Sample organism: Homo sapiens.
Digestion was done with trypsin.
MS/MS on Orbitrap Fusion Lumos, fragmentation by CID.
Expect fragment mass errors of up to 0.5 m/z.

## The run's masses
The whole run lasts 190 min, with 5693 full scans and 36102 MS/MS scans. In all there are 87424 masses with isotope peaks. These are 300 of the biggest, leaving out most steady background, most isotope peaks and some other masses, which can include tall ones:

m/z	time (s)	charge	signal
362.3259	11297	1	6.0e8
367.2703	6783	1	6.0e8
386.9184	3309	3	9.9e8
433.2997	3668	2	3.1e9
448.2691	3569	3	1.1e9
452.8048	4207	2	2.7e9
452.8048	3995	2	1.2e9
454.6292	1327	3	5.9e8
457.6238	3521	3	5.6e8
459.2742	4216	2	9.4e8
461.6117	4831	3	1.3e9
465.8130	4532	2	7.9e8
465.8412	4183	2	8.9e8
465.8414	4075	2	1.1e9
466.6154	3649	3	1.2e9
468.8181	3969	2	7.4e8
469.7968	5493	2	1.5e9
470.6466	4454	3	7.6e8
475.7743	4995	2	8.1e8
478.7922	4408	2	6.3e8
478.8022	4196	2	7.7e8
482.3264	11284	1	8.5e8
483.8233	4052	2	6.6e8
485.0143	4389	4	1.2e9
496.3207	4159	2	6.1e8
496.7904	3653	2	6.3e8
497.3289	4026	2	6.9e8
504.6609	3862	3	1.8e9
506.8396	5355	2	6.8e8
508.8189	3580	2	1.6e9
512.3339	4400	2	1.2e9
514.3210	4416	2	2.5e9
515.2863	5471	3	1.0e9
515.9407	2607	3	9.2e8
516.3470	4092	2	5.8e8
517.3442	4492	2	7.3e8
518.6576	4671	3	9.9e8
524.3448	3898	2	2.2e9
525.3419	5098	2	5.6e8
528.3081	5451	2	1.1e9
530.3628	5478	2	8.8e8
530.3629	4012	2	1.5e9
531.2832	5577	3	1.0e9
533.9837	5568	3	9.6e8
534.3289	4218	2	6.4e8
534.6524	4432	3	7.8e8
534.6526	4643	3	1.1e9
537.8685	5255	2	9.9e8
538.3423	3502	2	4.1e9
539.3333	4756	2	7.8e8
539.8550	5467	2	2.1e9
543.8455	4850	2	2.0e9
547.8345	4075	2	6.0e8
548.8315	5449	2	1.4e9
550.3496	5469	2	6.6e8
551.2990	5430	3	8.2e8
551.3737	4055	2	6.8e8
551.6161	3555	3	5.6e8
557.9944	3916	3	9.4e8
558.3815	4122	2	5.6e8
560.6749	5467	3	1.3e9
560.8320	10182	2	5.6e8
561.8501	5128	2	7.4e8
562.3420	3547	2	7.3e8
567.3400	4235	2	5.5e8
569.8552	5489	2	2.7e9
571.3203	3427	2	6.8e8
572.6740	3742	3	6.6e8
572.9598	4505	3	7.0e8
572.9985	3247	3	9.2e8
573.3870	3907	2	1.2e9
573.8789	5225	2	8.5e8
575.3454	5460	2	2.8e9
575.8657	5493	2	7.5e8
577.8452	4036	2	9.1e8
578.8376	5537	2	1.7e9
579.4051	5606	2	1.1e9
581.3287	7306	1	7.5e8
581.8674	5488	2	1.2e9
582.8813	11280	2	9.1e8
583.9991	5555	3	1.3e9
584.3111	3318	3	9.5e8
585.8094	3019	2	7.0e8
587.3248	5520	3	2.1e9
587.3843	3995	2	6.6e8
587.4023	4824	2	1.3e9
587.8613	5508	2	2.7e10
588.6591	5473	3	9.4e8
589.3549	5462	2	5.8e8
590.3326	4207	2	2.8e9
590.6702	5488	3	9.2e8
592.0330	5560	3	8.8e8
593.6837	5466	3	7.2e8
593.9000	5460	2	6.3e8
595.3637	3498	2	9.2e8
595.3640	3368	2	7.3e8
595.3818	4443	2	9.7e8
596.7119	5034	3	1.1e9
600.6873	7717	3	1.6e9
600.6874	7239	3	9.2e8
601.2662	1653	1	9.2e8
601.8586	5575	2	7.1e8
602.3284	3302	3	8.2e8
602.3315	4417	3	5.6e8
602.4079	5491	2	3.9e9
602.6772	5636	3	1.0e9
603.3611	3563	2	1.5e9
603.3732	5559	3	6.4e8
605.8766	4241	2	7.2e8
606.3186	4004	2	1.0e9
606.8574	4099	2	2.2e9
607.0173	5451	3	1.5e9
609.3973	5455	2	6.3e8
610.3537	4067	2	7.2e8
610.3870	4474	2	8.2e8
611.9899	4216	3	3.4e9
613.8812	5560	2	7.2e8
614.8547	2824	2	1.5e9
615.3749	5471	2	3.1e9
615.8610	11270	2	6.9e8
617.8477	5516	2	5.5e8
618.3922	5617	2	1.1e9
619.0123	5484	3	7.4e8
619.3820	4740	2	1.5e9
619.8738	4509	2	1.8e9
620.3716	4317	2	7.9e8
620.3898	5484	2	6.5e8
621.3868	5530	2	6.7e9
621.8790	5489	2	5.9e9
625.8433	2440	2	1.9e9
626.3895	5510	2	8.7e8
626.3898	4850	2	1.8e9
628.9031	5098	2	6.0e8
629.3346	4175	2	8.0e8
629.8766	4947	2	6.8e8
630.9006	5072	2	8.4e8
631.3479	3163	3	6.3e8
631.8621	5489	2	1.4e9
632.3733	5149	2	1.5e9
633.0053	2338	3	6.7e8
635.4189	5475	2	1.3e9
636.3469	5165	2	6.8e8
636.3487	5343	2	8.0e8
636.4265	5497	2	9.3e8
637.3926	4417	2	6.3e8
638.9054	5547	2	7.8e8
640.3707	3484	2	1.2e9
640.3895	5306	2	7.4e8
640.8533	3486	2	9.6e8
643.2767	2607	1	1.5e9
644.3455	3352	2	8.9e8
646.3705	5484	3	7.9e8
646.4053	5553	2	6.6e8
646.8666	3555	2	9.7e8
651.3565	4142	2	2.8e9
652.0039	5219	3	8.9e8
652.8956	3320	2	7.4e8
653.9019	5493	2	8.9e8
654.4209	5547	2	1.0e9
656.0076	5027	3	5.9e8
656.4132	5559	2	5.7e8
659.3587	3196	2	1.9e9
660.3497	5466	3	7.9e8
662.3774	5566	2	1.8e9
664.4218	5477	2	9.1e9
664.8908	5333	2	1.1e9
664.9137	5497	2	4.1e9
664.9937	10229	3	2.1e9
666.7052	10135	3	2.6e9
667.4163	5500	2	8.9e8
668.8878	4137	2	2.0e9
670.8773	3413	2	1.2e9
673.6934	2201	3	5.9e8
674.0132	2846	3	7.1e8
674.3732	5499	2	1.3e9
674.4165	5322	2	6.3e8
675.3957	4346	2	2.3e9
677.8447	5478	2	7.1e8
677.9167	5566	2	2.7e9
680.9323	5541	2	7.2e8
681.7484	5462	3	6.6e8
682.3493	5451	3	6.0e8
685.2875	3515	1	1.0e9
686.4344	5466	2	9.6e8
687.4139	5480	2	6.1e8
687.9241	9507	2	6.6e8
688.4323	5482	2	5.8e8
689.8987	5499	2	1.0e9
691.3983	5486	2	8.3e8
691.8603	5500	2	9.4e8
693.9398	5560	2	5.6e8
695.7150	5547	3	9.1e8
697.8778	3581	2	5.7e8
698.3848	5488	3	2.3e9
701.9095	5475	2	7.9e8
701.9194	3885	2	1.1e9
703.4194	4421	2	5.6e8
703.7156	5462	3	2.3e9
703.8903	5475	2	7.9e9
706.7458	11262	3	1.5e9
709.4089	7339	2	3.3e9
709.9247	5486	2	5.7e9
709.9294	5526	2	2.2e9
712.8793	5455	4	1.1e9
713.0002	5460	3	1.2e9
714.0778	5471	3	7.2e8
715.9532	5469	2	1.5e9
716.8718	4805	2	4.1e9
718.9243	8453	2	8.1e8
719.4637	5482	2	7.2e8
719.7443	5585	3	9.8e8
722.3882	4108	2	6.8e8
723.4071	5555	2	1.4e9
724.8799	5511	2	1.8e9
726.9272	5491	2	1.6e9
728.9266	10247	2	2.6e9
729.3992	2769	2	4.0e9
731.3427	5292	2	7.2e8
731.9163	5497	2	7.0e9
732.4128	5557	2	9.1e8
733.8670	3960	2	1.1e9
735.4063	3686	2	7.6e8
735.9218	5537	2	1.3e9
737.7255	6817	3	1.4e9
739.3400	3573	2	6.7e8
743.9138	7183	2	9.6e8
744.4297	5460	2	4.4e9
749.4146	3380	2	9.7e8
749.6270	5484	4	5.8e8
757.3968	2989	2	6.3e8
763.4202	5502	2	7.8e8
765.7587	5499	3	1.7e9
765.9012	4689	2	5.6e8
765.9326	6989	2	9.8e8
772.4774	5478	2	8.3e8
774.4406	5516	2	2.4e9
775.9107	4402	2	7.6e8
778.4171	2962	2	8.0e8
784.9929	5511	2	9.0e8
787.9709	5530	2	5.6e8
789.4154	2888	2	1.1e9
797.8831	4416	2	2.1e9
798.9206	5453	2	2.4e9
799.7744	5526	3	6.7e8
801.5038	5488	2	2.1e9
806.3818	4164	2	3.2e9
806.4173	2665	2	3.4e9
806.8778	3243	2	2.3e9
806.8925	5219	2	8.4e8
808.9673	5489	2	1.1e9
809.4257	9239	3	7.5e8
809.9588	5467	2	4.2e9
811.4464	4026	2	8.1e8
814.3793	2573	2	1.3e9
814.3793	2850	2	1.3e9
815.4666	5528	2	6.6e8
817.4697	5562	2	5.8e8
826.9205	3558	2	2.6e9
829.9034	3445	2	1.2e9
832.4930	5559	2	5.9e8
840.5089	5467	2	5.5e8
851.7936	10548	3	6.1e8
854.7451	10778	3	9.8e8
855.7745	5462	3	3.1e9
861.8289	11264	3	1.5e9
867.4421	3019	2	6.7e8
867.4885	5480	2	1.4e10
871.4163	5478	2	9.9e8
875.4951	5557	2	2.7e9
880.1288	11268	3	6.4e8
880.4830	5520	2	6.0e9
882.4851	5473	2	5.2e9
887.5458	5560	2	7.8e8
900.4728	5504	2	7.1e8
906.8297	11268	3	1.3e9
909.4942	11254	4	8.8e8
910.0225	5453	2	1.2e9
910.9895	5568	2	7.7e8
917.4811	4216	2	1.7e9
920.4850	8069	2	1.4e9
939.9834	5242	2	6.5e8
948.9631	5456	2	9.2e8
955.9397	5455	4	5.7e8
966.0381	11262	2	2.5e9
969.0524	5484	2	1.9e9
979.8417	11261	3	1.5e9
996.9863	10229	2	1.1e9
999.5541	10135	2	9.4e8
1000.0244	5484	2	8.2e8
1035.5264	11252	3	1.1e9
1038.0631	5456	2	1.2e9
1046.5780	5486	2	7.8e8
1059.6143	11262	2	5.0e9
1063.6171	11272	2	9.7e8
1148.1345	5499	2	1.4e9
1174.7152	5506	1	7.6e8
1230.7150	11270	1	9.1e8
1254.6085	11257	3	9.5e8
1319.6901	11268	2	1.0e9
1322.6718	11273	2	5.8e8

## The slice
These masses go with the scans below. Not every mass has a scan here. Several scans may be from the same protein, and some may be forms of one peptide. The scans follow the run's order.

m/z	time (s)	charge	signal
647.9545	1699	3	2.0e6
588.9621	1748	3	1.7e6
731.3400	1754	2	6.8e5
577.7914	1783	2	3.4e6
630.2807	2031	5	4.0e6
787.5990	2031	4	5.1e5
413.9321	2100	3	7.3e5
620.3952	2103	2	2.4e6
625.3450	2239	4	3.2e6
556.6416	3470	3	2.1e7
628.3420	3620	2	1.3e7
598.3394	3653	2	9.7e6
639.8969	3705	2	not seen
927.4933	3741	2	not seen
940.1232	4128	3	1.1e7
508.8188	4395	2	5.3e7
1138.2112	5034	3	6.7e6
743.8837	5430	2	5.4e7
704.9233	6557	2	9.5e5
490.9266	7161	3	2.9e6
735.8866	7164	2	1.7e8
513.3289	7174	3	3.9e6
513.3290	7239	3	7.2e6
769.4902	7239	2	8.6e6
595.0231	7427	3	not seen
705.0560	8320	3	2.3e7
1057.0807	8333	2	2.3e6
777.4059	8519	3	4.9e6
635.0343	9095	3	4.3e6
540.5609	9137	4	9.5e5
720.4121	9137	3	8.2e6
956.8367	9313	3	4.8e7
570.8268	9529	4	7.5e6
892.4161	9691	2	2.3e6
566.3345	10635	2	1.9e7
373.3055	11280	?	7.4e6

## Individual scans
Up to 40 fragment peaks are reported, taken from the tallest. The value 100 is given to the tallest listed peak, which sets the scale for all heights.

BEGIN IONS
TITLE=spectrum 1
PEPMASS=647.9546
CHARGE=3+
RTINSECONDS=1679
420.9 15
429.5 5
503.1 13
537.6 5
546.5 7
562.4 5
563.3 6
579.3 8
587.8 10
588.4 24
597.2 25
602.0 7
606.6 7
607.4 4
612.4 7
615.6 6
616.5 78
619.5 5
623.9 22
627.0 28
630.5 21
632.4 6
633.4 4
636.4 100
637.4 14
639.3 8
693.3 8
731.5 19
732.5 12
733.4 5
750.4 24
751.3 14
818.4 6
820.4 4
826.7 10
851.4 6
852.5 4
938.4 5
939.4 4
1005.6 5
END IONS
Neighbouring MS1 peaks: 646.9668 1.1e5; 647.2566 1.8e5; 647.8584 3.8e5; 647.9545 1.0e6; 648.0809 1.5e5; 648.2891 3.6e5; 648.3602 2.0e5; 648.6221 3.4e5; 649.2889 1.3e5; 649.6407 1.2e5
Marked peaks: y4 (579.3), y5 +N (693.3), y6 +G (750.4), y7 +T (851.4), y8 +S (938.4), b3 +(tmt)-C(cam)EL (632.4), b4 +V (731.5), b7++ +SGE (503.1), b8++ +S (546.5), b13++ (826.7), b9-H2O++ (587.8), b10-H2O++ (616.5), b9++ or y11-H2O++ (597.2), y6 isotope (751.3)
Best hit: (tmt)-C(cam)ELVSGESTGNC(cam)EDR 0.99
Source protein: Nucleosome-remodeling factor subunit BPTF (BPTF, Q12830)

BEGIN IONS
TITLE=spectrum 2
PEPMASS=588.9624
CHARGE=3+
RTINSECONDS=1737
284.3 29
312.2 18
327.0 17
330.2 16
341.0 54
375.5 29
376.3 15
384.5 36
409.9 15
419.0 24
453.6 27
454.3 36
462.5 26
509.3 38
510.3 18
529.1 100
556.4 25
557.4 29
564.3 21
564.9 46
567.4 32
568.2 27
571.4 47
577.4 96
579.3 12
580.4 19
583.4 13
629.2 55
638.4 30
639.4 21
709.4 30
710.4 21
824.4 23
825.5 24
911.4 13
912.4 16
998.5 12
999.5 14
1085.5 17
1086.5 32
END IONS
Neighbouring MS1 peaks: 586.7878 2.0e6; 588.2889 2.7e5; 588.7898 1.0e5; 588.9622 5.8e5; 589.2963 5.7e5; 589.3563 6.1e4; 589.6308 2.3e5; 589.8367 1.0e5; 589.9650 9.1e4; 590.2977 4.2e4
Marked peaks: y4 (509.3), y5 +E (638.4), y6 +A (709.4), y7 +D (824.4), y8 +S (911.4), y9 +S (998.5), y10 +S (1085.5), b2 +(tmt)-SH (454.3), b3 +L (567.4), b3++ (284.3), b4++ +L (341.0), b5++ +S (384.5), b8++ +SSD (529.1), b9++ +A (564.3), b10++ +E (629.2), b7-H2O++ (462.5), precursor-H2O+++ (583.4), y4 isotope (510.3)
Best hit: (tmt)-SHLLSSSDAEGNYR 0.99
Source protein: Nucleosome-remodeling factor subunit BPTF (BPTF, Q12830)

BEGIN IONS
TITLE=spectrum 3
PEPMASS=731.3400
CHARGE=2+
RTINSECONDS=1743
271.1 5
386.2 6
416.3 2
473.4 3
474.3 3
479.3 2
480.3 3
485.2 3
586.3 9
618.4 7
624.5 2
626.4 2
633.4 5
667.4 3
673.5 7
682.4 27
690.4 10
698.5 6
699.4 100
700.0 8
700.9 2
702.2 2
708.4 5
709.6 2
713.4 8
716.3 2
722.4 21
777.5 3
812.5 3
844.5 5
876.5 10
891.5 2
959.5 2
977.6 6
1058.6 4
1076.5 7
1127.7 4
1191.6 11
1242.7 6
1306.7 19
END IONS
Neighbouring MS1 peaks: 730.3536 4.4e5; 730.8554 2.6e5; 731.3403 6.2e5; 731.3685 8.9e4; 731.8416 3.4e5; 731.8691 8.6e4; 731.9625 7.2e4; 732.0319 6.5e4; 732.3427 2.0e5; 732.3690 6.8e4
Marked peaks: y2 +DH (271.1), y3 +D (386.2), y4 +V (485.2), y5 +T (586.3), b5 (777.5), b6 +V (876.5), b7 +T (977.6), b8 +V (1076.5), b9 +D (1191.6), b10 +D (1306.7), y6-H2O (667.4), b4-H2O (702.2), b7-H2O (959.5), b8-H2O (1058.6), a2 (416.3), precursor-H2O++ (722.4)
Best hit: (tmt)-DVM(ox)EGVTVDDH 0.99
Source protein: DBIRD complex subunit ZNF326 (ZNF326, Q5BKZ1)

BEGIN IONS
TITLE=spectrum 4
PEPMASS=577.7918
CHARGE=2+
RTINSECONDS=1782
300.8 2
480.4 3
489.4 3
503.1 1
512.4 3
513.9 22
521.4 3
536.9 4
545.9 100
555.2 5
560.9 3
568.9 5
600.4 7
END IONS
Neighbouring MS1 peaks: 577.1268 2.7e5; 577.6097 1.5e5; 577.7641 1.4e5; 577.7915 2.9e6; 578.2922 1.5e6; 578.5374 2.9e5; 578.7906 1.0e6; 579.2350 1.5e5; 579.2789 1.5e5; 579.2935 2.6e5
Marked peaks: y4 (555.2), b3 +(tmt)-RVD (600.4), precursor-H2O++ (568.9)
Best hit: (tmt)-RVDM(ox)M(ox)EL 0.90
Source protein: HAUS augmin-like complex subunit 1 (HAUS1, Q96CS2)

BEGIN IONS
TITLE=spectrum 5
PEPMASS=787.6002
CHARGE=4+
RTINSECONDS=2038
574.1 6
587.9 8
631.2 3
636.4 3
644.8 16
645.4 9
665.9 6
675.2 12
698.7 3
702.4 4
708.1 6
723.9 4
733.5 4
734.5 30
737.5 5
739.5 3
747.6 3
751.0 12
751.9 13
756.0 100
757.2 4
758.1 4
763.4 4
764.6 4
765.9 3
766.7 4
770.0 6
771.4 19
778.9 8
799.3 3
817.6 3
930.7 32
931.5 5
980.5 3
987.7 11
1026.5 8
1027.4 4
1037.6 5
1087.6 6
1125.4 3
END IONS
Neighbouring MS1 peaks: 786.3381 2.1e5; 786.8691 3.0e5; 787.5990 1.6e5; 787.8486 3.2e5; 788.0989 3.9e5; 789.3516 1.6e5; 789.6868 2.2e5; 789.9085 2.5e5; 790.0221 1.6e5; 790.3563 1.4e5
Marked peaks: y6 (799.3), y8 +QV (1026.5), y9 +V (1125.4), y13++ (817.6), y15++ +PE (930.7), y16++ +N (987.7), b4 (737.5), b6 +GW (980.5), b7 +G (1037.6), b9++ +HN (644.8), b15+++ (675.2), b17+++ +VQ (751.0), y8 isotope (1027.4)
Best hit: (tmt)-QHLEGWGHNPENC(cam)PHVQVSGC(cam)C(cam)C(cam)R 0.90
Source protein: Pleckstrin homology-like domain family B member 3 (PHLDB3, Q6NSJ2)

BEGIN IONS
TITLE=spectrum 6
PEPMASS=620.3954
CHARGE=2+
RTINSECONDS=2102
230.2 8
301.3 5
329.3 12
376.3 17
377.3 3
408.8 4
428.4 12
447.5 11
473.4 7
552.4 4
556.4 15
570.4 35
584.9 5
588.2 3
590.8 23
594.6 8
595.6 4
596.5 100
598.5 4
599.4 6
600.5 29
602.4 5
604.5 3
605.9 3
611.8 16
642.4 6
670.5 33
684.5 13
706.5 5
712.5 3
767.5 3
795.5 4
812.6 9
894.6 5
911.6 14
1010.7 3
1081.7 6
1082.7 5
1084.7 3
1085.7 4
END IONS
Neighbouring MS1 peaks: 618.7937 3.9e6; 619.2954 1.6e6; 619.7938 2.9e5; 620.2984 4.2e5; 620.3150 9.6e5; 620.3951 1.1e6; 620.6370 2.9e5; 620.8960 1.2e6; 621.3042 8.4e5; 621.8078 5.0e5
Marked peaks: y1 +K(tmt) (376.3), y2 +P (473.4), y3 +P (570.4), y4 +N (684.5), y5 +Q (812.6), y6 +V (911.6), b1 +(tmt)-V (329.3), b2 +V (428.4), b3 +Q (556.4), b4 +N (670.5), b5 +P (767.5), y3-H2O (552.4), y5-NH3 (795.5), y6-NH3 (894.6), a1 (301.3), a4 (642.4), precursor-H2O++ (611.8), y1 isotope (377.3)
Best hit: (tmt)-VVQNPPK(tmt) 0.99
Source protein: Formin-binding protein 4 (FNBP4, Q8N3X1)

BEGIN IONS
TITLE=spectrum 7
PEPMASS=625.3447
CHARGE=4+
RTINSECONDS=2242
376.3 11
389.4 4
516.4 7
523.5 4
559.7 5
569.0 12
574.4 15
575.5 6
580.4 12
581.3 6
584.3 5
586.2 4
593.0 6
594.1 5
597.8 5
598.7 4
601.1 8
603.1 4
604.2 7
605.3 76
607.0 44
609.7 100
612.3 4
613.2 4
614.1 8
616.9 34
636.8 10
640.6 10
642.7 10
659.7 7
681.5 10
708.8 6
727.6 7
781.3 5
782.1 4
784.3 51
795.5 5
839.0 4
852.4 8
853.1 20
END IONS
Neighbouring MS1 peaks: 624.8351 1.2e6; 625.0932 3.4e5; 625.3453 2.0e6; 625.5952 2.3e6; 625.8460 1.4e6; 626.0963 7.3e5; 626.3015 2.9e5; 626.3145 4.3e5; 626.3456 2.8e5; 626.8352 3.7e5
Marked peaks: y1 +K(tmt) (376.3), y3 +GM(ox) (580.4), y4 +T (681.5), y5 +N (795.5), y15+++ (642.7), b3 +(tmt)-TQD (574.4), b11++ (727.6), b12++ +L (784.3), b13++ +H (852.4), b13+++ (569.0), b14+++ +N (607.0), b15+++ +T (640.6), b3 isotope (575.5), y3 isotope (581.3)
Best hit: (tmt)-TQDALQQRPSVLHNTGM(ox)K(tmt) 0.99
Source protein: Nuclear receptor corepressor 2 (NCOR2, Q9Y618)

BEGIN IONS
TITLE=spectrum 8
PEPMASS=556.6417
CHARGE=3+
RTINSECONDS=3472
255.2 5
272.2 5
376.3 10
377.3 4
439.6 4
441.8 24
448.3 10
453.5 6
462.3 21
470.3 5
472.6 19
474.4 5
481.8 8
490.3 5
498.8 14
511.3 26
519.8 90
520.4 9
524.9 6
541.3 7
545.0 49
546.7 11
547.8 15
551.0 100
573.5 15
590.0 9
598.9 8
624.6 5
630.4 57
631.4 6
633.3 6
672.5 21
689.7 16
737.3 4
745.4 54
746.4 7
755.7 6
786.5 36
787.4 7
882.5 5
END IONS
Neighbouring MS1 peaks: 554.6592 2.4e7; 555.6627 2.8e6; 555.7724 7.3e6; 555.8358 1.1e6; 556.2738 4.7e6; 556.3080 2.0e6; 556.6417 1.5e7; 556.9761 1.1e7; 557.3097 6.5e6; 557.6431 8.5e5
Marked peaks: y2 +PR (272.2), y6 (630.4), y7 +D (745.4), y8 +H (882.5), y8++ (441.8), y9++ +N (498.8), b2 +(tmt)-IM (474.4), b3 +V (573.5), b4 +V (672.5), b5 +N (786.5), b6++ +H (462.3), b7++ +D (519.8), b9++ +AS (598.9), y2-NH3 (255.2), y5-H2O (541.3), b6-H2O++ (453.5), b9-H2O++ (590.0), precursor-H2O+++ (551.0), y6 isotope (631.4), y7 isotope (746.4), b5 isotope (787.4)
Best hit: (tmt)-IMVVNHDASSIPR 0.99
Source protein: RNA cytosine C(5)-methyltransferase NSUN2 (NSUN2, Q08J23)

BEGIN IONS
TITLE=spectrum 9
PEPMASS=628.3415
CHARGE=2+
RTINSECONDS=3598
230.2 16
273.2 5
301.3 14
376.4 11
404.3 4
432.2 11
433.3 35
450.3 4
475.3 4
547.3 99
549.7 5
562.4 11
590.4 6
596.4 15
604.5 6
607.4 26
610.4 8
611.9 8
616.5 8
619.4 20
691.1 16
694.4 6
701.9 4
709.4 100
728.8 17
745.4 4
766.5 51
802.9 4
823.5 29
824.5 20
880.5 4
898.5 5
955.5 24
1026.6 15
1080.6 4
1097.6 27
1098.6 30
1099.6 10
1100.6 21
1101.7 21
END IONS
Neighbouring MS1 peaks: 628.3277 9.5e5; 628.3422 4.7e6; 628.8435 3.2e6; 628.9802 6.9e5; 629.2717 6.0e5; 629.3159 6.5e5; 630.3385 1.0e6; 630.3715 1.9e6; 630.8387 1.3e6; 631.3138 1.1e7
Marked peaks: y1 +K(tmt) (376.4), y2 +G (433.3), y3 +E (562.4), y4 +F (709.4), y5 +D (824.5), y6 +M (955.5), b1 +(tmt)-A (301.3), b2 +M (432.2), b3 +D (547.3), b4 +F (694.4), b5 +E (823.5), b6 +G (880.5), a1 (273.2), a2 (404.3), precursor-H2O++ (619.4)
Best hit: (tmt)-AMDFEGK(tmt) 0.99
Source protein: Nucleosome-remodeling factor subunit BPTF (BPTF, Q12830)

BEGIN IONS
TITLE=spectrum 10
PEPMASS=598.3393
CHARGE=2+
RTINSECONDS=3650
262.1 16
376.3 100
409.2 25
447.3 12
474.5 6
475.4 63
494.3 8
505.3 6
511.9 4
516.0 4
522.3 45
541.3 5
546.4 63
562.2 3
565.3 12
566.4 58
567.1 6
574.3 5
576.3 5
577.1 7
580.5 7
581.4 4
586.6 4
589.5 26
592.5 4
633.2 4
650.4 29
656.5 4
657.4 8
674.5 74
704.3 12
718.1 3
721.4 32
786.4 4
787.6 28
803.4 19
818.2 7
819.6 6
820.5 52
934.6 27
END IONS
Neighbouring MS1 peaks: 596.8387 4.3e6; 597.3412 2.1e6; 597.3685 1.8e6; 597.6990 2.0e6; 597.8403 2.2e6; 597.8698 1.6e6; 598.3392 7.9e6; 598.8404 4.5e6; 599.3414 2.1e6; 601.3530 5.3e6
Marked peaks: y1 +K(tmt) (376.3), y2 +V (475.4), y3 +A (546.4), y4 +Q (674.5), y5 +L (787.6), y6 +F (934.6), b2 +NM(ox) (262.1), b3 +F (409.2), b4 +L (522.3), b5 +Q (650.4), b6 +A (721.4), b7 +V (820.5), y4-H2O (656.5), y4-NH3 (657.4), b4-NH3 (505.3), b5-NH3 (633.2), b6-NH3 (704.3), b7-NH3 (803.4), a4 (494.3), precursor-H2O++ (589.5)
Best hit: NM(ox)FLQAVK(tmt) 0.99
Source protein: Protein diaphanous homolog 1 (DIAPH1, O60610)

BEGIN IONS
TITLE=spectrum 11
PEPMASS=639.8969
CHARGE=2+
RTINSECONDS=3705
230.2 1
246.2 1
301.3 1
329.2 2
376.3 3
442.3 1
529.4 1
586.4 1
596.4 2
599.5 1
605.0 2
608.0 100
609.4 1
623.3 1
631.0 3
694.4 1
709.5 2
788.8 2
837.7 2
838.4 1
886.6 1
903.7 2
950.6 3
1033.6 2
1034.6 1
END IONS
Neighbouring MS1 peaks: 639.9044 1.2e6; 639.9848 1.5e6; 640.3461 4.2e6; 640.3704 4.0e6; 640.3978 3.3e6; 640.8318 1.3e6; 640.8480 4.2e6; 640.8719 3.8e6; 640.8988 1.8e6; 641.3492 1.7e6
Marked peaks: y1 +K(tmt) (376.3), y6 (950.6), precursor-H2O++ (631.0)
Best hit: (tmt)-VLSNM(ox)IK(tmt) 0.90
Source protein: Ribosome biogenesis protein NSA2 homolog (NSA2, O95478)

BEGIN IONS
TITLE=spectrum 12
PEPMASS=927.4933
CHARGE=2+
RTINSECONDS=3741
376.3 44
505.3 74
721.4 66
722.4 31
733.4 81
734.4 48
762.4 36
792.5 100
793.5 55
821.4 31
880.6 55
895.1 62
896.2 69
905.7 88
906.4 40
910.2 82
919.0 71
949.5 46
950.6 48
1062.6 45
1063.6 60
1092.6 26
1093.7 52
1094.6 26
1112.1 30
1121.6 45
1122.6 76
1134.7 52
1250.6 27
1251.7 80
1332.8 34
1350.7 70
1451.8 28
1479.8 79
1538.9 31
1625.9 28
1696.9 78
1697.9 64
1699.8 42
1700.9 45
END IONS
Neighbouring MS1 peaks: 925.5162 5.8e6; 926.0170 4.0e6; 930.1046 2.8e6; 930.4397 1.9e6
Marked peaks: y4 (721.4), y5 +A (792.5), y6 +I (905.7), y8 +SE (1121.6), y9 +E (1250.6), b5 (733.4), b7 +SE (949.5), b8 +I (1062.6), y1 or a2 (376.3), y2 or b3 (505.3), y4 isotope (722.4), b5 isotope (734.4), y5 isotope (793.5)
Best hit: (tmt)-SSTVESEIASEEK(tmt) 0.99
Source protein: Zinc finger and BTB domain-containing protein 1 (ZBTB1, Q9Y2K1)

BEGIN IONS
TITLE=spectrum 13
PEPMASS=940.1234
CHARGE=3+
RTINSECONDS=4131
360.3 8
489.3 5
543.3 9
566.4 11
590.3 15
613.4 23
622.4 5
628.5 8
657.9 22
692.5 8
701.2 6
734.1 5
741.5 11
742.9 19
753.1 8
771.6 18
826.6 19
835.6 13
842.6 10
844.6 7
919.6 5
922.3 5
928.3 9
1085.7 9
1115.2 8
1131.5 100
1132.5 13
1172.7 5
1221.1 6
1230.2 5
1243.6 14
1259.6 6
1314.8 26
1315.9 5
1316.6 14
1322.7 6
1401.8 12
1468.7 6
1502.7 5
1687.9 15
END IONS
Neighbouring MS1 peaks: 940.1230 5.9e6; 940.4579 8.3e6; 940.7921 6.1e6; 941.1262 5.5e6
Marked peaks: y3 +GQR (360.3), y4 +E (489.3), y5 +T (590.3), y8 +N(deam)DV (919.6), y10 +PD (1131.5), y10++ (566.4), y11 +Q (1259.6), y12 +G (1316.6), y14++ +ST (753.1), b4 (628.5), b5 +L (741.5), b6 +T (842.6), b8 +NE (1085.7), b8++ (543.3), b9 +S (1172.7), b10 +A (1243.6), b10++ (622.4), b11 +A (1314.8), b11++ (657.9), b12 +S (1401.8), b13 +T (1502.7), b15 +GQ (1687.9), b15++ (844.6), b20++ (1115.2), b22++ +TE (1230.2), b24++ +GQ (1322.7), b12-H2O++ (692.5), b13-H2O++ (742.9), b14-H2O++ (771.6), b15-H2O++ (835.6), b22-H2O++ (1221.1), y10 isotope (1132.5), b11 isotope (1315.9)
Best hit: (tmt)-EGVILTNESAASTGQPDN(deam)DVTEGQR 0.90
Source protein: RNA cytosine C(5)-methyltransferase NSUN2 (NSUN2, Q08J23)

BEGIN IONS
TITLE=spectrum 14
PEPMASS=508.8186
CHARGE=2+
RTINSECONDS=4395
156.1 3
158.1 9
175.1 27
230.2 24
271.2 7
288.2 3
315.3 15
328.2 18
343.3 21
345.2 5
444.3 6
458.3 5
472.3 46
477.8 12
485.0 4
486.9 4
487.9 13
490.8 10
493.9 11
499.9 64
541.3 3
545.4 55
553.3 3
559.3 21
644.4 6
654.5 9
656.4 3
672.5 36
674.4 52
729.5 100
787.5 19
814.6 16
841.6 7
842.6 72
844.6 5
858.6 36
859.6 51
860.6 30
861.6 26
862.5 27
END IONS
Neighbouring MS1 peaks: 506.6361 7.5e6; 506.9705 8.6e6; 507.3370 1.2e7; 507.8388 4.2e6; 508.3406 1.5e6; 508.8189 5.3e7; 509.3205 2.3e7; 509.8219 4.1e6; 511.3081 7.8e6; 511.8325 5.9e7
Marked peaks: y1 +R (175.1), y2 +L (288.2), y3 +G (345.2), y4 +L (458.3), y5 +S (545.4), y6 +E (674.4), b1 +(tmt)-I (343.3), b2 +E (472.3), b3 +S (559.3), b4 +L (672.5), b5 +G (729.5), b6 +L (842.6), y1-NH3 (158.1), y2-NH3 (271.2), y3-NH3 (328.2), y6-H2O (656.4), b3-H2O (541.3), b4-H2O (654.5), a1 (315.3), a2 (444.3), a4 (644.4), a6 (814.6), precursor-H2O++ (499.9)
Best hit: (tmt)-IESLGLR 0.98
Source protein: WD repeat, SAM and U-box domain-containing protein 1 (WDSUB1, Q8N9V3)

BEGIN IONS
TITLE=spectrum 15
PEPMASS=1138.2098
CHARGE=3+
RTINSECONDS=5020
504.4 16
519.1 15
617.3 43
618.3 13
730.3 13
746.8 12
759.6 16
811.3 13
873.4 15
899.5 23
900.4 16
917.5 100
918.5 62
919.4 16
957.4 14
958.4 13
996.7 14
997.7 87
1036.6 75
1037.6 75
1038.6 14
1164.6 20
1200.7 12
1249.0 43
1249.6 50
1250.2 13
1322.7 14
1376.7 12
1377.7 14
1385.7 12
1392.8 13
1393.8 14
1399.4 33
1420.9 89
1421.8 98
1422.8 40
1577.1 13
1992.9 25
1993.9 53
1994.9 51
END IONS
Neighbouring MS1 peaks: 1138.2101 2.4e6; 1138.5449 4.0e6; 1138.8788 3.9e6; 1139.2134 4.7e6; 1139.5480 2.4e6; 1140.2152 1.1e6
Marked peaks: y5 (617.3), y7 +GH (811.3), y9 +PQ (1036.6), y9++ (519.1), y10 +Q (1164.6), y17 (1992.9), y22++ (1249.0), b7 (917.5), b12 (1420.9), b7-H2O (899.5), b5 or b13++ (759.6), y12 or a12 (1392.8), y5 isotope (618.3), b7-H2O isotope (900.4), b7 isotope (918.5), b12 isotope (1421.8)
Best hit: (tmt)-SSPEEGTPPPLVPEC(cam)DVEVQPQGHPEESR 0.90
Source protein: Pleckstrin homology-like domain family B member 3 (PHLDB3, Q6NSJ2)

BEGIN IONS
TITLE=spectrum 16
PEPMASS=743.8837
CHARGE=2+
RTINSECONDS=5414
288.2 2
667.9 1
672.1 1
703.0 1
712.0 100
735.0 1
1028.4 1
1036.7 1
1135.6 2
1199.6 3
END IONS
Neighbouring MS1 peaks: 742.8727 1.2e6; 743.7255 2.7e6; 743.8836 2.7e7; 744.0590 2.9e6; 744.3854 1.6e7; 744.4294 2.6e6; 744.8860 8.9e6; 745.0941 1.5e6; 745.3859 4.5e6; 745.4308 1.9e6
Marked peaks: y2 +LR (288.2), b8 (1199.6)
Best hit: (tmt)-SAMM(ox)YIQELR 0.35; or (tmt)-SAM(ox)MYIQELR 0.25
Source protein: Protein diaphanous homolog 1 (DIAPH1, O60610), if the peptide is right

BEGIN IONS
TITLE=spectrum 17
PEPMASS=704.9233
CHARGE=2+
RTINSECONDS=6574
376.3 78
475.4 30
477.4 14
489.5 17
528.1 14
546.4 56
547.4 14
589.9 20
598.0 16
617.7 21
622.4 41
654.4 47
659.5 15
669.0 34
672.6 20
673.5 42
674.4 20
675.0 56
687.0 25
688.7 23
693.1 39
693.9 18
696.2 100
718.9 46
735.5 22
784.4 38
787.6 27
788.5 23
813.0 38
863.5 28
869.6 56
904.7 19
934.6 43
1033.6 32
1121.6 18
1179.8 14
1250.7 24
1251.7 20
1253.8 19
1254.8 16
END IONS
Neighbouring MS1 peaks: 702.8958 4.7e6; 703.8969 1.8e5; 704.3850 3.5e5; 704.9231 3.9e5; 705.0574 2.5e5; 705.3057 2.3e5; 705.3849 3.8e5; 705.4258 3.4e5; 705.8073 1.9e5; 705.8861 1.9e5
Against scan 10, this peptide measures about 213.17 Da heavier. Shared peaks include that scan's y1, y3, y5 and y6. Shifted by that mass: scan 10's b3 to 622.4, b4 to 735.5, b5 to 863.5, b7 to 1033.6.
Marked peaks: y1 +K(tmt) (376.3), y3 +AV (546.4), y5 +LQ (787.6), y6 +F (934.6), b3 +(tmt)-NMF (622.4), b4 +L (735.5), b5 +Q (863.5), b7 +AV (1033.6), y2 or b2 (475.4), precursor-H2O++ (696.2), y3 isotope (547.4)
Best hit: (tmt)-NMFLQAVK(tmt) 0.99
Source protein: Protein diaphanous homolog 1 (DIAPH1, O60610)

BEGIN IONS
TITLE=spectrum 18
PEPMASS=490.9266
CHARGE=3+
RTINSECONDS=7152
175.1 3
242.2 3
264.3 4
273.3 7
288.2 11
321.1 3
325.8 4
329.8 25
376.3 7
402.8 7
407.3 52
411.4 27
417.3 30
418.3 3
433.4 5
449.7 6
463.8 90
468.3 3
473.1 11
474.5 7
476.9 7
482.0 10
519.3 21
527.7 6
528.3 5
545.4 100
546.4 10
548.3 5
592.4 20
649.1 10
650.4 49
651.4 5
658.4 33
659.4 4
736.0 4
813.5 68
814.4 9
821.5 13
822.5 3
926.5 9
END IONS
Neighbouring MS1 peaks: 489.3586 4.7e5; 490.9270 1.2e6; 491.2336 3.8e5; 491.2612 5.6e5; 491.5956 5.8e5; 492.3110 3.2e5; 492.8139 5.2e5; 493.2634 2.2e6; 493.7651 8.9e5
Marked peaks: y1 +R (175.1), y2 +L (288.2), y3 +E (417.3), y4 +Q (545.4), y4++ (273.3), y5 +I (658.4), y5++ (329.8), y6 +Y (821.5), y6++ (411.4), y7++ +M (476.9), b3 +(tmt)-SAM (519.3), b4 +M (650.4), b5 +Y (813.5), b5++ (407.3), b6 +I (926.5), b6++ (463.8), b8++ +QE (592.4), b9++ +L (649.1), y3 isotope (418.3), y4 isotope (546.4), b4 isotope (651.4), y5 isotope (659.4), b5 isotope (814.4), y6 isotope (822.5)
Best hit: (tmt)-SAMMYIQELR 0.99
Source protein: Protein diaphanous homolog 1 (DIAPH1, O60610)

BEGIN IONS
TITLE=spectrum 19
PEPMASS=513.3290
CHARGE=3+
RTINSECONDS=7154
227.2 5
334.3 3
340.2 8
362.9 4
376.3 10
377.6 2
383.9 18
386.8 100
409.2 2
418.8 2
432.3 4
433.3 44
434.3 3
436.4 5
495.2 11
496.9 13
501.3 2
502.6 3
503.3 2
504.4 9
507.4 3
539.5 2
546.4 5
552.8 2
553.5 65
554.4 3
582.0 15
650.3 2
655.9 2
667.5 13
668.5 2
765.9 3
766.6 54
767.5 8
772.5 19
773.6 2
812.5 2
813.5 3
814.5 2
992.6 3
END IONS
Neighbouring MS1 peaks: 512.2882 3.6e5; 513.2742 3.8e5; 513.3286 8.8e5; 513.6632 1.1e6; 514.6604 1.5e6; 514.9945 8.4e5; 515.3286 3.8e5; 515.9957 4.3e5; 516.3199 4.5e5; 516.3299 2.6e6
Marked peaks: y1 +K(tmt) (376.3), y2 +G (433.3), y3 +L (546.4), y5 +PE (772.5), y5++ (386.8), y6++ +V (436.4), b4 (554.4), b5 +I (667.5), b5++ (334.3), b6 +V (766.6), b6++ (383.9), b7++ +P (432.3), b8 +E (992.6), b8++ (496.9), b9++ +L (553.5), b2-H2O (340.2), b10++ or y9-H2O++ (582.0), precursor-H2O+++ (507.4), y2 isotope (434.3), b5 isotope (668.5), b6 isotope (767.5), y5 isotope (773.6)
Best hit: (tmt)-GAPVIVPELGK(tmt) 0.99
Source protein: Nuclear receptor corepressor 2 (NCOR2, Q9Y618)

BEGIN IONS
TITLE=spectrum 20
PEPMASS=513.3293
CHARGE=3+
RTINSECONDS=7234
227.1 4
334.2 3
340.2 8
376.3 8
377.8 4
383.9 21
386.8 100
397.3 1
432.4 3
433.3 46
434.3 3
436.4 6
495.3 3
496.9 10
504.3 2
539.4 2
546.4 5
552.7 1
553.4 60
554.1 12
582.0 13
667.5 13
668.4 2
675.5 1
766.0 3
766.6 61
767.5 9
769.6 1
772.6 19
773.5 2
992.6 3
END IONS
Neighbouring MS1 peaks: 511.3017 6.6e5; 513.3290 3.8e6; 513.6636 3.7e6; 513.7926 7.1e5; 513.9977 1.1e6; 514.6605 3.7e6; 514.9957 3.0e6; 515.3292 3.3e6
The same precursor as scan 19. The peaks in common include scan 19's b8++, b9++, y1, y2, y3, y5, y5++ and y6++.
Marked peaks: y1 +K(tmt) (376.3), y2 +G (433.3), y3 +L (546.4), y4 +E (675.5), y5 +P (772.6), y5++ (386.8), y6++ +V (436.4), b5 (667.5), b5++ (334.2), b6 +V (766.6), b6++ (383.9), b7++ +P (432.4), b8 +E (992.6), b8++ (496.9), b9++ +L (553.4), y5-H2O++ (377.8), b2-H2O (340.2), b10++ or y9-H2O++ (582.0), y2 isotope (434.3), b5 isotope (668.4), b6 isotope (767.5), y5 isotope (773.5)
Best hit: (tmt)-GAPVIVPELGK(tmt) 0.99
Source protein: Nuclear receptor corepressor 2 (NCOR2, Q9Y618)

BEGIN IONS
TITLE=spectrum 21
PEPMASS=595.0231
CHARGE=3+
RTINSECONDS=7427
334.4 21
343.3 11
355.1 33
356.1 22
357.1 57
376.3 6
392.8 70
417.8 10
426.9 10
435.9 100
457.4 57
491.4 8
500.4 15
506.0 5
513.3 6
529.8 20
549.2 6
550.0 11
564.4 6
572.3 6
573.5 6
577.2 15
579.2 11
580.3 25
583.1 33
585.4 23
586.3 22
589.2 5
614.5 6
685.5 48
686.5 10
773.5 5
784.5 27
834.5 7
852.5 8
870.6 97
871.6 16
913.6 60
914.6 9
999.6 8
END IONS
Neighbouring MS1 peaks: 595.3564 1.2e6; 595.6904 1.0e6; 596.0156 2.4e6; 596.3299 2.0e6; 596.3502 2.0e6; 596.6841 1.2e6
Marked peaks: y5 (585.4), y6 +T (686.5), y7 +S (773.5), y8 +P (870.6), y8++ (435.9), y9 +E (999.6), y9++ (500.4), y10++ +V (550.0), b3 +(tmt)-GII (513.3), b4 +T (614.5), b5 +A (685.5), b5++ (343.3), b6 +V (784.5), b6++ (392.8), b7 +E (913.6), b7++ (457.4), b8++ +P (506.0), y8-H2O (852.5), y8-H2O++ (426.9), y9-H2O++ (491.4), precursor-H2O+++ (589.2), y8 isotope (871.6), b7 isotope (914.6)
Best hit: (tmt)-GIITAVEPSTPTVLR 0.99
Source protein: Nuclear receptor corepressor 2 (NCOR2, Q9Y618)

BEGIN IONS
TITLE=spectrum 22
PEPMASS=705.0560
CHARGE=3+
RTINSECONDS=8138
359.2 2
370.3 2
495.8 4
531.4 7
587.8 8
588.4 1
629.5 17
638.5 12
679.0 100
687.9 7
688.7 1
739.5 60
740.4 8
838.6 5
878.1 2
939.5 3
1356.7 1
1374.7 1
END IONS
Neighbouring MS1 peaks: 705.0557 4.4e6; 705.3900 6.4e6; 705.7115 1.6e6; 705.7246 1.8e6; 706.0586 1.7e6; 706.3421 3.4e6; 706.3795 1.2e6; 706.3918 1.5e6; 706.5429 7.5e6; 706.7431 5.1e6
Marked peaks: y7 (739.5), y7++ (370.3), y8 +V (838.6), y9 +T (939.5), b8++ (495.8), b9++ +A (531.4), b10++ +I (587.8), b11++ +T (638.5), b12 +V (1374.7), b12++ (687.9), b11-H2O++ (629.5), b12-H2O (1356.7), b12-H2O++ (679.0), y7 isotope (740.4)
Best hit: (tmt)-EMASLSAAAITVPPSVPSR 0.60
Source protein: Protein diaphanous homolog 1 (DIAPH1, O60610), if the peptide is right

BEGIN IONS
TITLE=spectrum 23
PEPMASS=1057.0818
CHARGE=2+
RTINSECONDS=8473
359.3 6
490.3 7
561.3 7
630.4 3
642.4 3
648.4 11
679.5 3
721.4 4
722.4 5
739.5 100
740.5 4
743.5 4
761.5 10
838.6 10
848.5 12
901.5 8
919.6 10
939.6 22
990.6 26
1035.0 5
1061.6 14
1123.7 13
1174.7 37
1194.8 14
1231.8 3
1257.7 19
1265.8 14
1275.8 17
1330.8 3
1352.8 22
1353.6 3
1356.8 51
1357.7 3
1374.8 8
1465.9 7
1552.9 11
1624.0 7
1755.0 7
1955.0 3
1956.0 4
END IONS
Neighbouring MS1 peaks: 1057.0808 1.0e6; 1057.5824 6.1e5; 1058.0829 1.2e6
Marked peaks: y6 (642.4), y7 +P (739.5), y8 +V (838.6), y9 +T (939.6), y11 +AI (1123.7), y12 +A (1194.8), y13 +A (1265.8), y14 +S (1352.8), y15 +L (1465.9), y16 +S (1552.9), y17 +A (1624.0), b2 +(tmt)-EM (490.3), b3 +A (561.3), b4 +S (648.4), b5 +L (761.5), b6 +S (848.5), b7 +A (919.6), b8 +A (990.6), b9 +A (1061.6), b10 +I (1174.7), b11 +T (1275.8), b12 +V (1374.8), y7-H2O (721.4), y7-NH3 (722.4), b4-H2O (630.4), b5-H2O (743.5), b7-H2O (901.5), b11-H2O (1257.7), b12-H2O (1356.8), y7 isotope (740.5), y14 isotope (1353.6), b12-H2O isotope (1357.7)
Best hit: (tmt)-EMASLSAAAITVPPSVPSR 0.99
Source protein: Protein diaphanous homolog 1 (DIAPH1, O60610)

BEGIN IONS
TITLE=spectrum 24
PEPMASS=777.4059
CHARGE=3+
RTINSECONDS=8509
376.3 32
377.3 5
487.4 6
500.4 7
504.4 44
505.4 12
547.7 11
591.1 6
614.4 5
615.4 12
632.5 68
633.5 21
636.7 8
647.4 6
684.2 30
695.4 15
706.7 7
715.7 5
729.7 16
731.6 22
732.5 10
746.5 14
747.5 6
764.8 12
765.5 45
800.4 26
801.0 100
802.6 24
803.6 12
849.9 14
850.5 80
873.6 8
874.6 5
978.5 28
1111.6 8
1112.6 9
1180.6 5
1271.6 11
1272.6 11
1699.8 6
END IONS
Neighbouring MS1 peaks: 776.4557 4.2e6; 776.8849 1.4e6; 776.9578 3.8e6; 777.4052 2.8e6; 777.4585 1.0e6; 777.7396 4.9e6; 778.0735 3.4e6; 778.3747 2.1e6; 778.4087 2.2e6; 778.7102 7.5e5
Marked peaks: y1 +K(tmt) (376.3), y2 +Q (504.4), y3 +Q (632.5), y4 +V (731.6), y5 +A (802.6), y6 +A (873.6), b3 +(tmt)-QAA (500.4), b4 +F (647.4), b5 +V (746.5), b8 +DSY (1111.6), b9 +C(cam) (1271.6), b9++ (636.7), b10++ +W (729.7), b11++ +A (764.8), b12++ +A (800.4), b13++ +V (849.9), y2-NH3 (487.4), y3-H2O (614.4), y3-NH3 (615.4), y1 isotope (377.3), y2 isotope (505.4), y3 isotope (633.5), y4 isotope (732.5), b5 isotope (747.5), y5 isotope (803.6), y6 isotope (874.6)
Best hit: (tmt)-QAAFVDSYC(cam)WAAVQQK(tmt) 0.99
Source protein: Pannexin-1 (PANX1, Q96RD7)

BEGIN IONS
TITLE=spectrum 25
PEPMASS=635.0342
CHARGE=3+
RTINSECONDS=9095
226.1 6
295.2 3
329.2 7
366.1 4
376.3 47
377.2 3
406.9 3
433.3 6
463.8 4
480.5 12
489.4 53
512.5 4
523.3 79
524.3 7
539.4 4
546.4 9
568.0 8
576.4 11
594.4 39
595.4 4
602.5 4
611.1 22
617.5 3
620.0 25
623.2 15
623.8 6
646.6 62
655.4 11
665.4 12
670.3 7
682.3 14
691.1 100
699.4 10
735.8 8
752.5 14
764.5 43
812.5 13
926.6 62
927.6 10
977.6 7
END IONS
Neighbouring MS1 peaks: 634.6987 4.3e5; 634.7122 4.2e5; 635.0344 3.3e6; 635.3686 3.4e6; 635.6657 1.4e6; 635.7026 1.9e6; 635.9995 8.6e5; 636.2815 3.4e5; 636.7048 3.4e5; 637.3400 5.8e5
Marked peaks: y1 +K(tmt) (376.3), y2 +F (523.3), y3 +A (594.4), y4 +A (665.4), y5 +S (752.5), y7 +PQ (977.6), y7++ (489.4), y8++ +N (546.4), b1 +(tmt)-V (329.2), b3 +PL (539.4), b4 +C(cam) (699.4), b5 +I (812.5), b6 +N (926.6), b6++ (463.8), b7++ +P (512.5), b9++ +QS (620.0), b10++ +A (655.4), b11++ +A (691.1), b12++ +F (764.5), y7-H2O++ (480.5), b9-H2O++ (611.1), b10-H2O++ (646.6), y3-H2O or b8++ (576.4), y1 isotope (377.2), y2 isotope (524.3), y3 isotope (595.4), b6 isotope (927.6)
Best hit: (tmt)-VPLC(cam)INPQSAAFK(tmt) 0.99
Source protein: Serine/threonine-protein kinase NLK (NLK, Q9UBE8)

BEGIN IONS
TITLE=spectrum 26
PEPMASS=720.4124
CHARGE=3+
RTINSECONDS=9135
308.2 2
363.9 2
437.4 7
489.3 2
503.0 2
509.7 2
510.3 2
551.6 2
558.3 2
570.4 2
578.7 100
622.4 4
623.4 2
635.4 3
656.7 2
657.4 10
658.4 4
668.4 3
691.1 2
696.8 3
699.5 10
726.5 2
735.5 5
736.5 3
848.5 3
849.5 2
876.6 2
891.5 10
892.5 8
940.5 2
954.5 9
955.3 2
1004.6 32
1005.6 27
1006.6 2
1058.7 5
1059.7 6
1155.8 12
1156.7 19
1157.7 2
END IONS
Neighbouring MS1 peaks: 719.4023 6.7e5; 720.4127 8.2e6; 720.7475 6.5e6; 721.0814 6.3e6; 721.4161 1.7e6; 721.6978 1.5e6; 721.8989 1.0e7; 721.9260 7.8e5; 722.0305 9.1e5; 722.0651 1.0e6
Marked peaks: y5 (622.4), y6 +L (735.5), y7 +L (848.5), y9 +PL (1058.7), y10 +P (1155.8), y10++ (578.7), b3 +(tmt)-QEA (558.3), b4 +V (657.4), b6 +SM(ox) (891.5), b7 +I (1004.6), b15++ (954.5), y12-H2O++ (699.5), y5 isotope (623.4), b4 isotope (658.4), y6 isotope (736.5), y7 isotope (849.5)
Best hit: (tmt)-QEAVSM(ox)IPPLLLNVRPH 0.99
Source protein: RNA cytosine C(5)-methyltransferase NSUN2 (NSUN2, Q08J23)

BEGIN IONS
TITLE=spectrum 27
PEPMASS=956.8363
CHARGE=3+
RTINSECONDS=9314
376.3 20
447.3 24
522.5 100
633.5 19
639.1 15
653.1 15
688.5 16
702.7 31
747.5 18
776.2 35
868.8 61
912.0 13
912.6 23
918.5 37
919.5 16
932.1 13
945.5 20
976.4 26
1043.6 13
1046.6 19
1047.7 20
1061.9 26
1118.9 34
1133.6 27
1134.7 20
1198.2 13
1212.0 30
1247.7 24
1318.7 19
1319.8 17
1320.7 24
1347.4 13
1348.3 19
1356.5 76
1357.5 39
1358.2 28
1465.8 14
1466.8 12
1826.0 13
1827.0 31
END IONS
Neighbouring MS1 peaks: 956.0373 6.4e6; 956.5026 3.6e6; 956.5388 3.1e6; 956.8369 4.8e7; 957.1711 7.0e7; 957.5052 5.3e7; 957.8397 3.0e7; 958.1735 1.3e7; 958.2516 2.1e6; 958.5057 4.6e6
Marked peaks: y8 (918.5), y10 +SQ (1133.6), y13++ +GRG (702.7), b12 (1465.8), b15++ +GRG (868.8), b17++ +SQ (976.4), b21++ (1212.0), y23-H2O++ (1198.2), y17++ or b16++ (912.0), y9 or b8 (1046.6), y8 isotope (919.5), y10 isotope (1134.7), b12 isotope (1466.8)
Best hit: (tmt)-LIYGSGLLGM(ox)QSGRGSQQWSAGTLR 0.50
Source protein: WD repeat-containing protein 97 (WDR97, A6NE52), if the peptide is right

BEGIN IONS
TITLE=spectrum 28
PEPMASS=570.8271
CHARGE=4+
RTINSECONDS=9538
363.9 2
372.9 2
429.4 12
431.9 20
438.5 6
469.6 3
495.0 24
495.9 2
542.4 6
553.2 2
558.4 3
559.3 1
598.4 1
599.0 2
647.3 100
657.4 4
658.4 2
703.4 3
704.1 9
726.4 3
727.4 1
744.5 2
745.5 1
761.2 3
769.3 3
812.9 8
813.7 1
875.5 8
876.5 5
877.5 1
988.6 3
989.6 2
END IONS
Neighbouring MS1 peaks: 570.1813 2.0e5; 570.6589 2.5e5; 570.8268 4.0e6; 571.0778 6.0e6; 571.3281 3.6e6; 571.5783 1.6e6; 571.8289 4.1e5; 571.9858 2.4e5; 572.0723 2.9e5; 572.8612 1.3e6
Marked peaks: y11++ (647.3), y11+++ (431.9), y13++ +MI (769.3), y14+++ +S (542.4), b3 +(tmt)-QEA (558.4), b4 +V (657.4), b5 +S (744.5), b6 +M (875.5), b7 +I (988.6), b7++ (495.0), b5-H2O (726.4), b6-H2O++ (429.4), b3 isotope (559.3), b4 isotope (658.4), b5-H2O isotope (727.4), b5 isotope (745.5), b6 isotope (876.5), b7 isotope (989.6)
Best hit: (tmt)-QEAVSMIPPLLLNVRPHH 0.90
Source protein: RNA cytosine C(5)-methyltransferase NSUN2 (NSUN2, Q08J23)

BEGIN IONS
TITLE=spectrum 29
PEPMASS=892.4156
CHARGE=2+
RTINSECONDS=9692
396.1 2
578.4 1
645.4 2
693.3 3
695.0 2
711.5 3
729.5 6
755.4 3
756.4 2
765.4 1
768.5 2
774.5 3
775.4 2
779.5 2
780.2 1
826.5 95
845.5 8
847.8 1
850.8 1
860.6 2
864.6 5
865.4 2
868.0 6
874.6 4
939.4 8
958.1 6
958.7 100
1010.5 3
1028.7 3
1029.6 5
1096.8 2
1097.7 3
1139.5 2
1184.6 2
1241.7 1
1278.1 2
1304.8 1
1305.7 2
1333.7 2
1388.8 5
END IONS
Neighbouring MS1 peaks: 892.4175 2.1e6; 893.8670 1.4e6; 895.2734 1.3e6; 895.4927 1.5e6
Marked peaks: y6 (729.5), y7 +P (826.5), y8 +L (939.4), y9 +A (1010.5), y10 +E (1139.5), b4 (645.4), b5 +E (774.5), b6 +A (845.5), b7 +L (958.7), b9 +PE (1184.6), b10 +G (1241.7), b11 +F (1388.8), b5 isotope (775.4)
Best hit: (tmt)-ENTAEALPEGFFDD 0.99
Source protein: Zinc finger protein 830 (ZNF830, Q96NB3)

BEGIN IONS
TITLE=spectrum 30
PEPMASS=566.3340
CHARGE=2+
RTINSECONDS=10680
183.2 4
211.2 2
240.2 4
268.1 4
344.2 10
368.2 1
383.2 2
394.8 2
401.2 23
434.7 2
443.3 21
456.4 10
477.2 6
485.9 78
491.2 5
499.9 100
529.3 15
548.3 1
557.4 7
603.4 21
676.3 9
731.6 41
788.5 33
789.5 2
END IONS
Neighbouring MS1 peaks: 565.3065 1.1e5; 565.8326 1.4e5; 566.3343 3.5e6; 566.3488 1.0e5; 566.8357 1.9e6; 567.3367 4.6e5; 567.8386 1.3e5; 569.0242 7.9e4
Marked peaks: y3 +PID (344.2), y4 +G (401.2), y5 +Q (529.3), y6 +F (676.3), b2 +(tmt)-LI (456.4), b3 +F (603.4), b4 +Q (731.6), b5 +G (788.5), y4-H2O (383.2), precursor-H2O++ (557.4)
Best hit: (tmt)-LIFQGPID 0.85; or (tmt)-LIFQGPLD 0.15
Source protein: E3 ubiquitin-protein ligase pellino homolog 2 (PELI2, Q9HAT8) (or a close relative)

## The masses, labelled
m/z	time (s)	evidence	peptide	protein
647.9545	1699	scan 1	(tmt)-C(cam)ELVSGESTGNC(cam)EDR	BPTF
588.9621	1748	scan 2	(tmt)-SHLLSSSDAEGNYR	BPTF
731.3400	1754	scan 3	(tmt)-DVM(ox)EGVTVDDH	ZNF326
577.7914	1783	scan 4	(tmt)-RVDM(ox)M(ox)EL	HAUS1
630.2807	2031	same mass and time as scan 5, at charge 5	(tmt)-QHLEGWGHNPENC(cam)PHVQVSGC(cam)C(cam)C(cam)R	PHLDB3
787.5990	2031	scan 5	(tmt)-QHLEGWGHNPENC(cam)PHVQVSGC(cam)C(cam)C(cam)R	PHLDB3
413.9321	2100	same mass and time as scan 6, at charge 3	(tmt)-VVQNPPK(tmt)	FNBP4
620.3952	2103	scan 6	(tmt)-VVQNPPK(tmt)	FNBP4
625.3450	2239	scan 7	(tmt)-TQDALQQRPSVLHNTGM(ox)K(tmt)	NCOR2
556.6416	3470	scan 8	(tmt)-IMVVNHDASSIPR	NSUN2
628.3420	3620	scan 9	(tmt)-AMDFEGK(tmt)	BPTF
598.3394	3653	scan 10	NM(ox)FLQAVK(tmt)	DIAPH1
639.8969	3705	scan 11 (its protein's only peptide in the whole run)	(tmt)-VLSNM(ox)IK(tmt)	NSA2 (rests on one peptide)
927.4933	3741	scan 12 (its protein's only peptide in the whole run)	(tmt)-SSTVESEIASEEK(tmt)	ZBTB1 (rests on one peptide)
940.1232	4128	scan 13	(tmt)-EGVILTNESAASTGQPDN(deam)DVTEGQR	NSUN2
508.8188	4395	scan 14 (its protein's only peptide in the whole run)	(tmt)-IESLGLR	WDSUB1 (rests on one peptide)
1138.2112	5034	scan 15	(tmt)-SSPEEGTPPPLVPEC(cam)DVEVQPQGHPEESR	PHLDB3
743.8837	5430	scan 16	(tmt)-SAMM(ox)YIQELR (only a guess)	DIAPH1, if the peptide is right
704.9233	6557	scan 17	(tmt)-NMFLQAVK(tmt)	DIAPH1
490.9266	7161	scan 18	(tmt)-SAMMYIQELR	DIAPH1
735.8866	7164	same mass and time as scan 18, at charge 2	(tmt)-SAMMYIQELR	DIAPH1
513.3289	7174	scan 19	(tmt)-GAPVIVPELGK(tmt)	NCOR2
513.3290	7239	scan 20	(tmt)-GAPVIVPELGK(tmt)	NCOR2
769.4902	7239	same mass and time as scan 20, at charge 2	(tmt)-GAPVIVPELGK(tmt)	NCOR2
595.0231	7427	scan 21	(tmt)-GIITAVEPSTPTVLR	NCOR2
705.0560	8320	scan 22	(tmt)-EMASLSAAAITVPPSVPSR (uncertain)	DIAPH1, if the peptide is right
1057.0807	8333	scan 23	(tmt)-EMASLSAAAITVPPSVPSR	DIAPH1
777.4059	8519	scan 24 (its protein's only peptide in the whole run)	(tmt)-QAAFVDSYC(cam)WAAVQQK(tmt)	PANX1 (rests on one peptide)
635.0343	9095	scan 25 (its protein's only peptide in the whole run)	(tmt)-VPLC(cam)INPQSAAFK(tmt)	NLK (rests on one peptide)
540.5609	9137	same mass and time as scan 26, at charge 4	(tmt)-QEAVSM(ox)IPPLLLNVRPH	NSUN2
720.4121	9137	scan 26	(tmt)-QEAVSM(ox)IPPLLLNVRPH	NSUN2
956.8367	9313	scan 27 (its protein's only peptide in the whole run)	(tmt)-LIYGSGLLGM(ox)QSGRGSQQWSAGTLR (only a guess)	WDR97, if the peptide is right (rests on one peptide)
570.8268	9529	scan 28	(tmt)-QEAVSMIPPLLLNVRPHH	NSUN2
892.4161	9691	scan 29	(tmt)-ENTAEALPEGFFDD	ZNF830
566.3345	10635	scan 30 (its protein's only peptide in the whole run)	(tmt)-LIFQGPID	PELI2 (or a close relative) (rests on one peptide)
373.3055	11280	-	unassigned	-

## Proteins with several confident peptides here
- Scans 1, 2 and 9: 3 peptides of Nucleosome-remodeling factor subunit BPTF (BPTF, Q12830). These scans cover residues 1398-1404, 1460-1474 and 1611-1624 of its 3046 residues.
- Scans 5 and 15: 2 peptides of Pleckstrin homology-like domain family B member 3 (PHLDB3, Q6NSJ2). These scans cover residues 5-33 and 513-536 of its 640 residues.
- Scans 7, 19, 20 and 21: 3 peptides of Nuclear receptor corepressor 2 (NCOR2, Q9Y618). These scans cover residues 1525-1535 and 1864-1896 of its 2514 residues.
- Scans 8, 13, 26 and 28: 4 peptides of RNA cytosine C(5)-methyltransferase NSUN2 (NSUN2, Q08J23). These scans cover residues 161-178, 236-248 and 713-737 of its 767 residues.
- Scans 10, 17, 18 and 23: 3 peptides of Protein diaphanous homolog 1 (DIAPH1, O60610). These scans cover residues 144-153, 561-579 and 1143-1150 of its 1272 residues. Scans 16 and 22 may belong here too.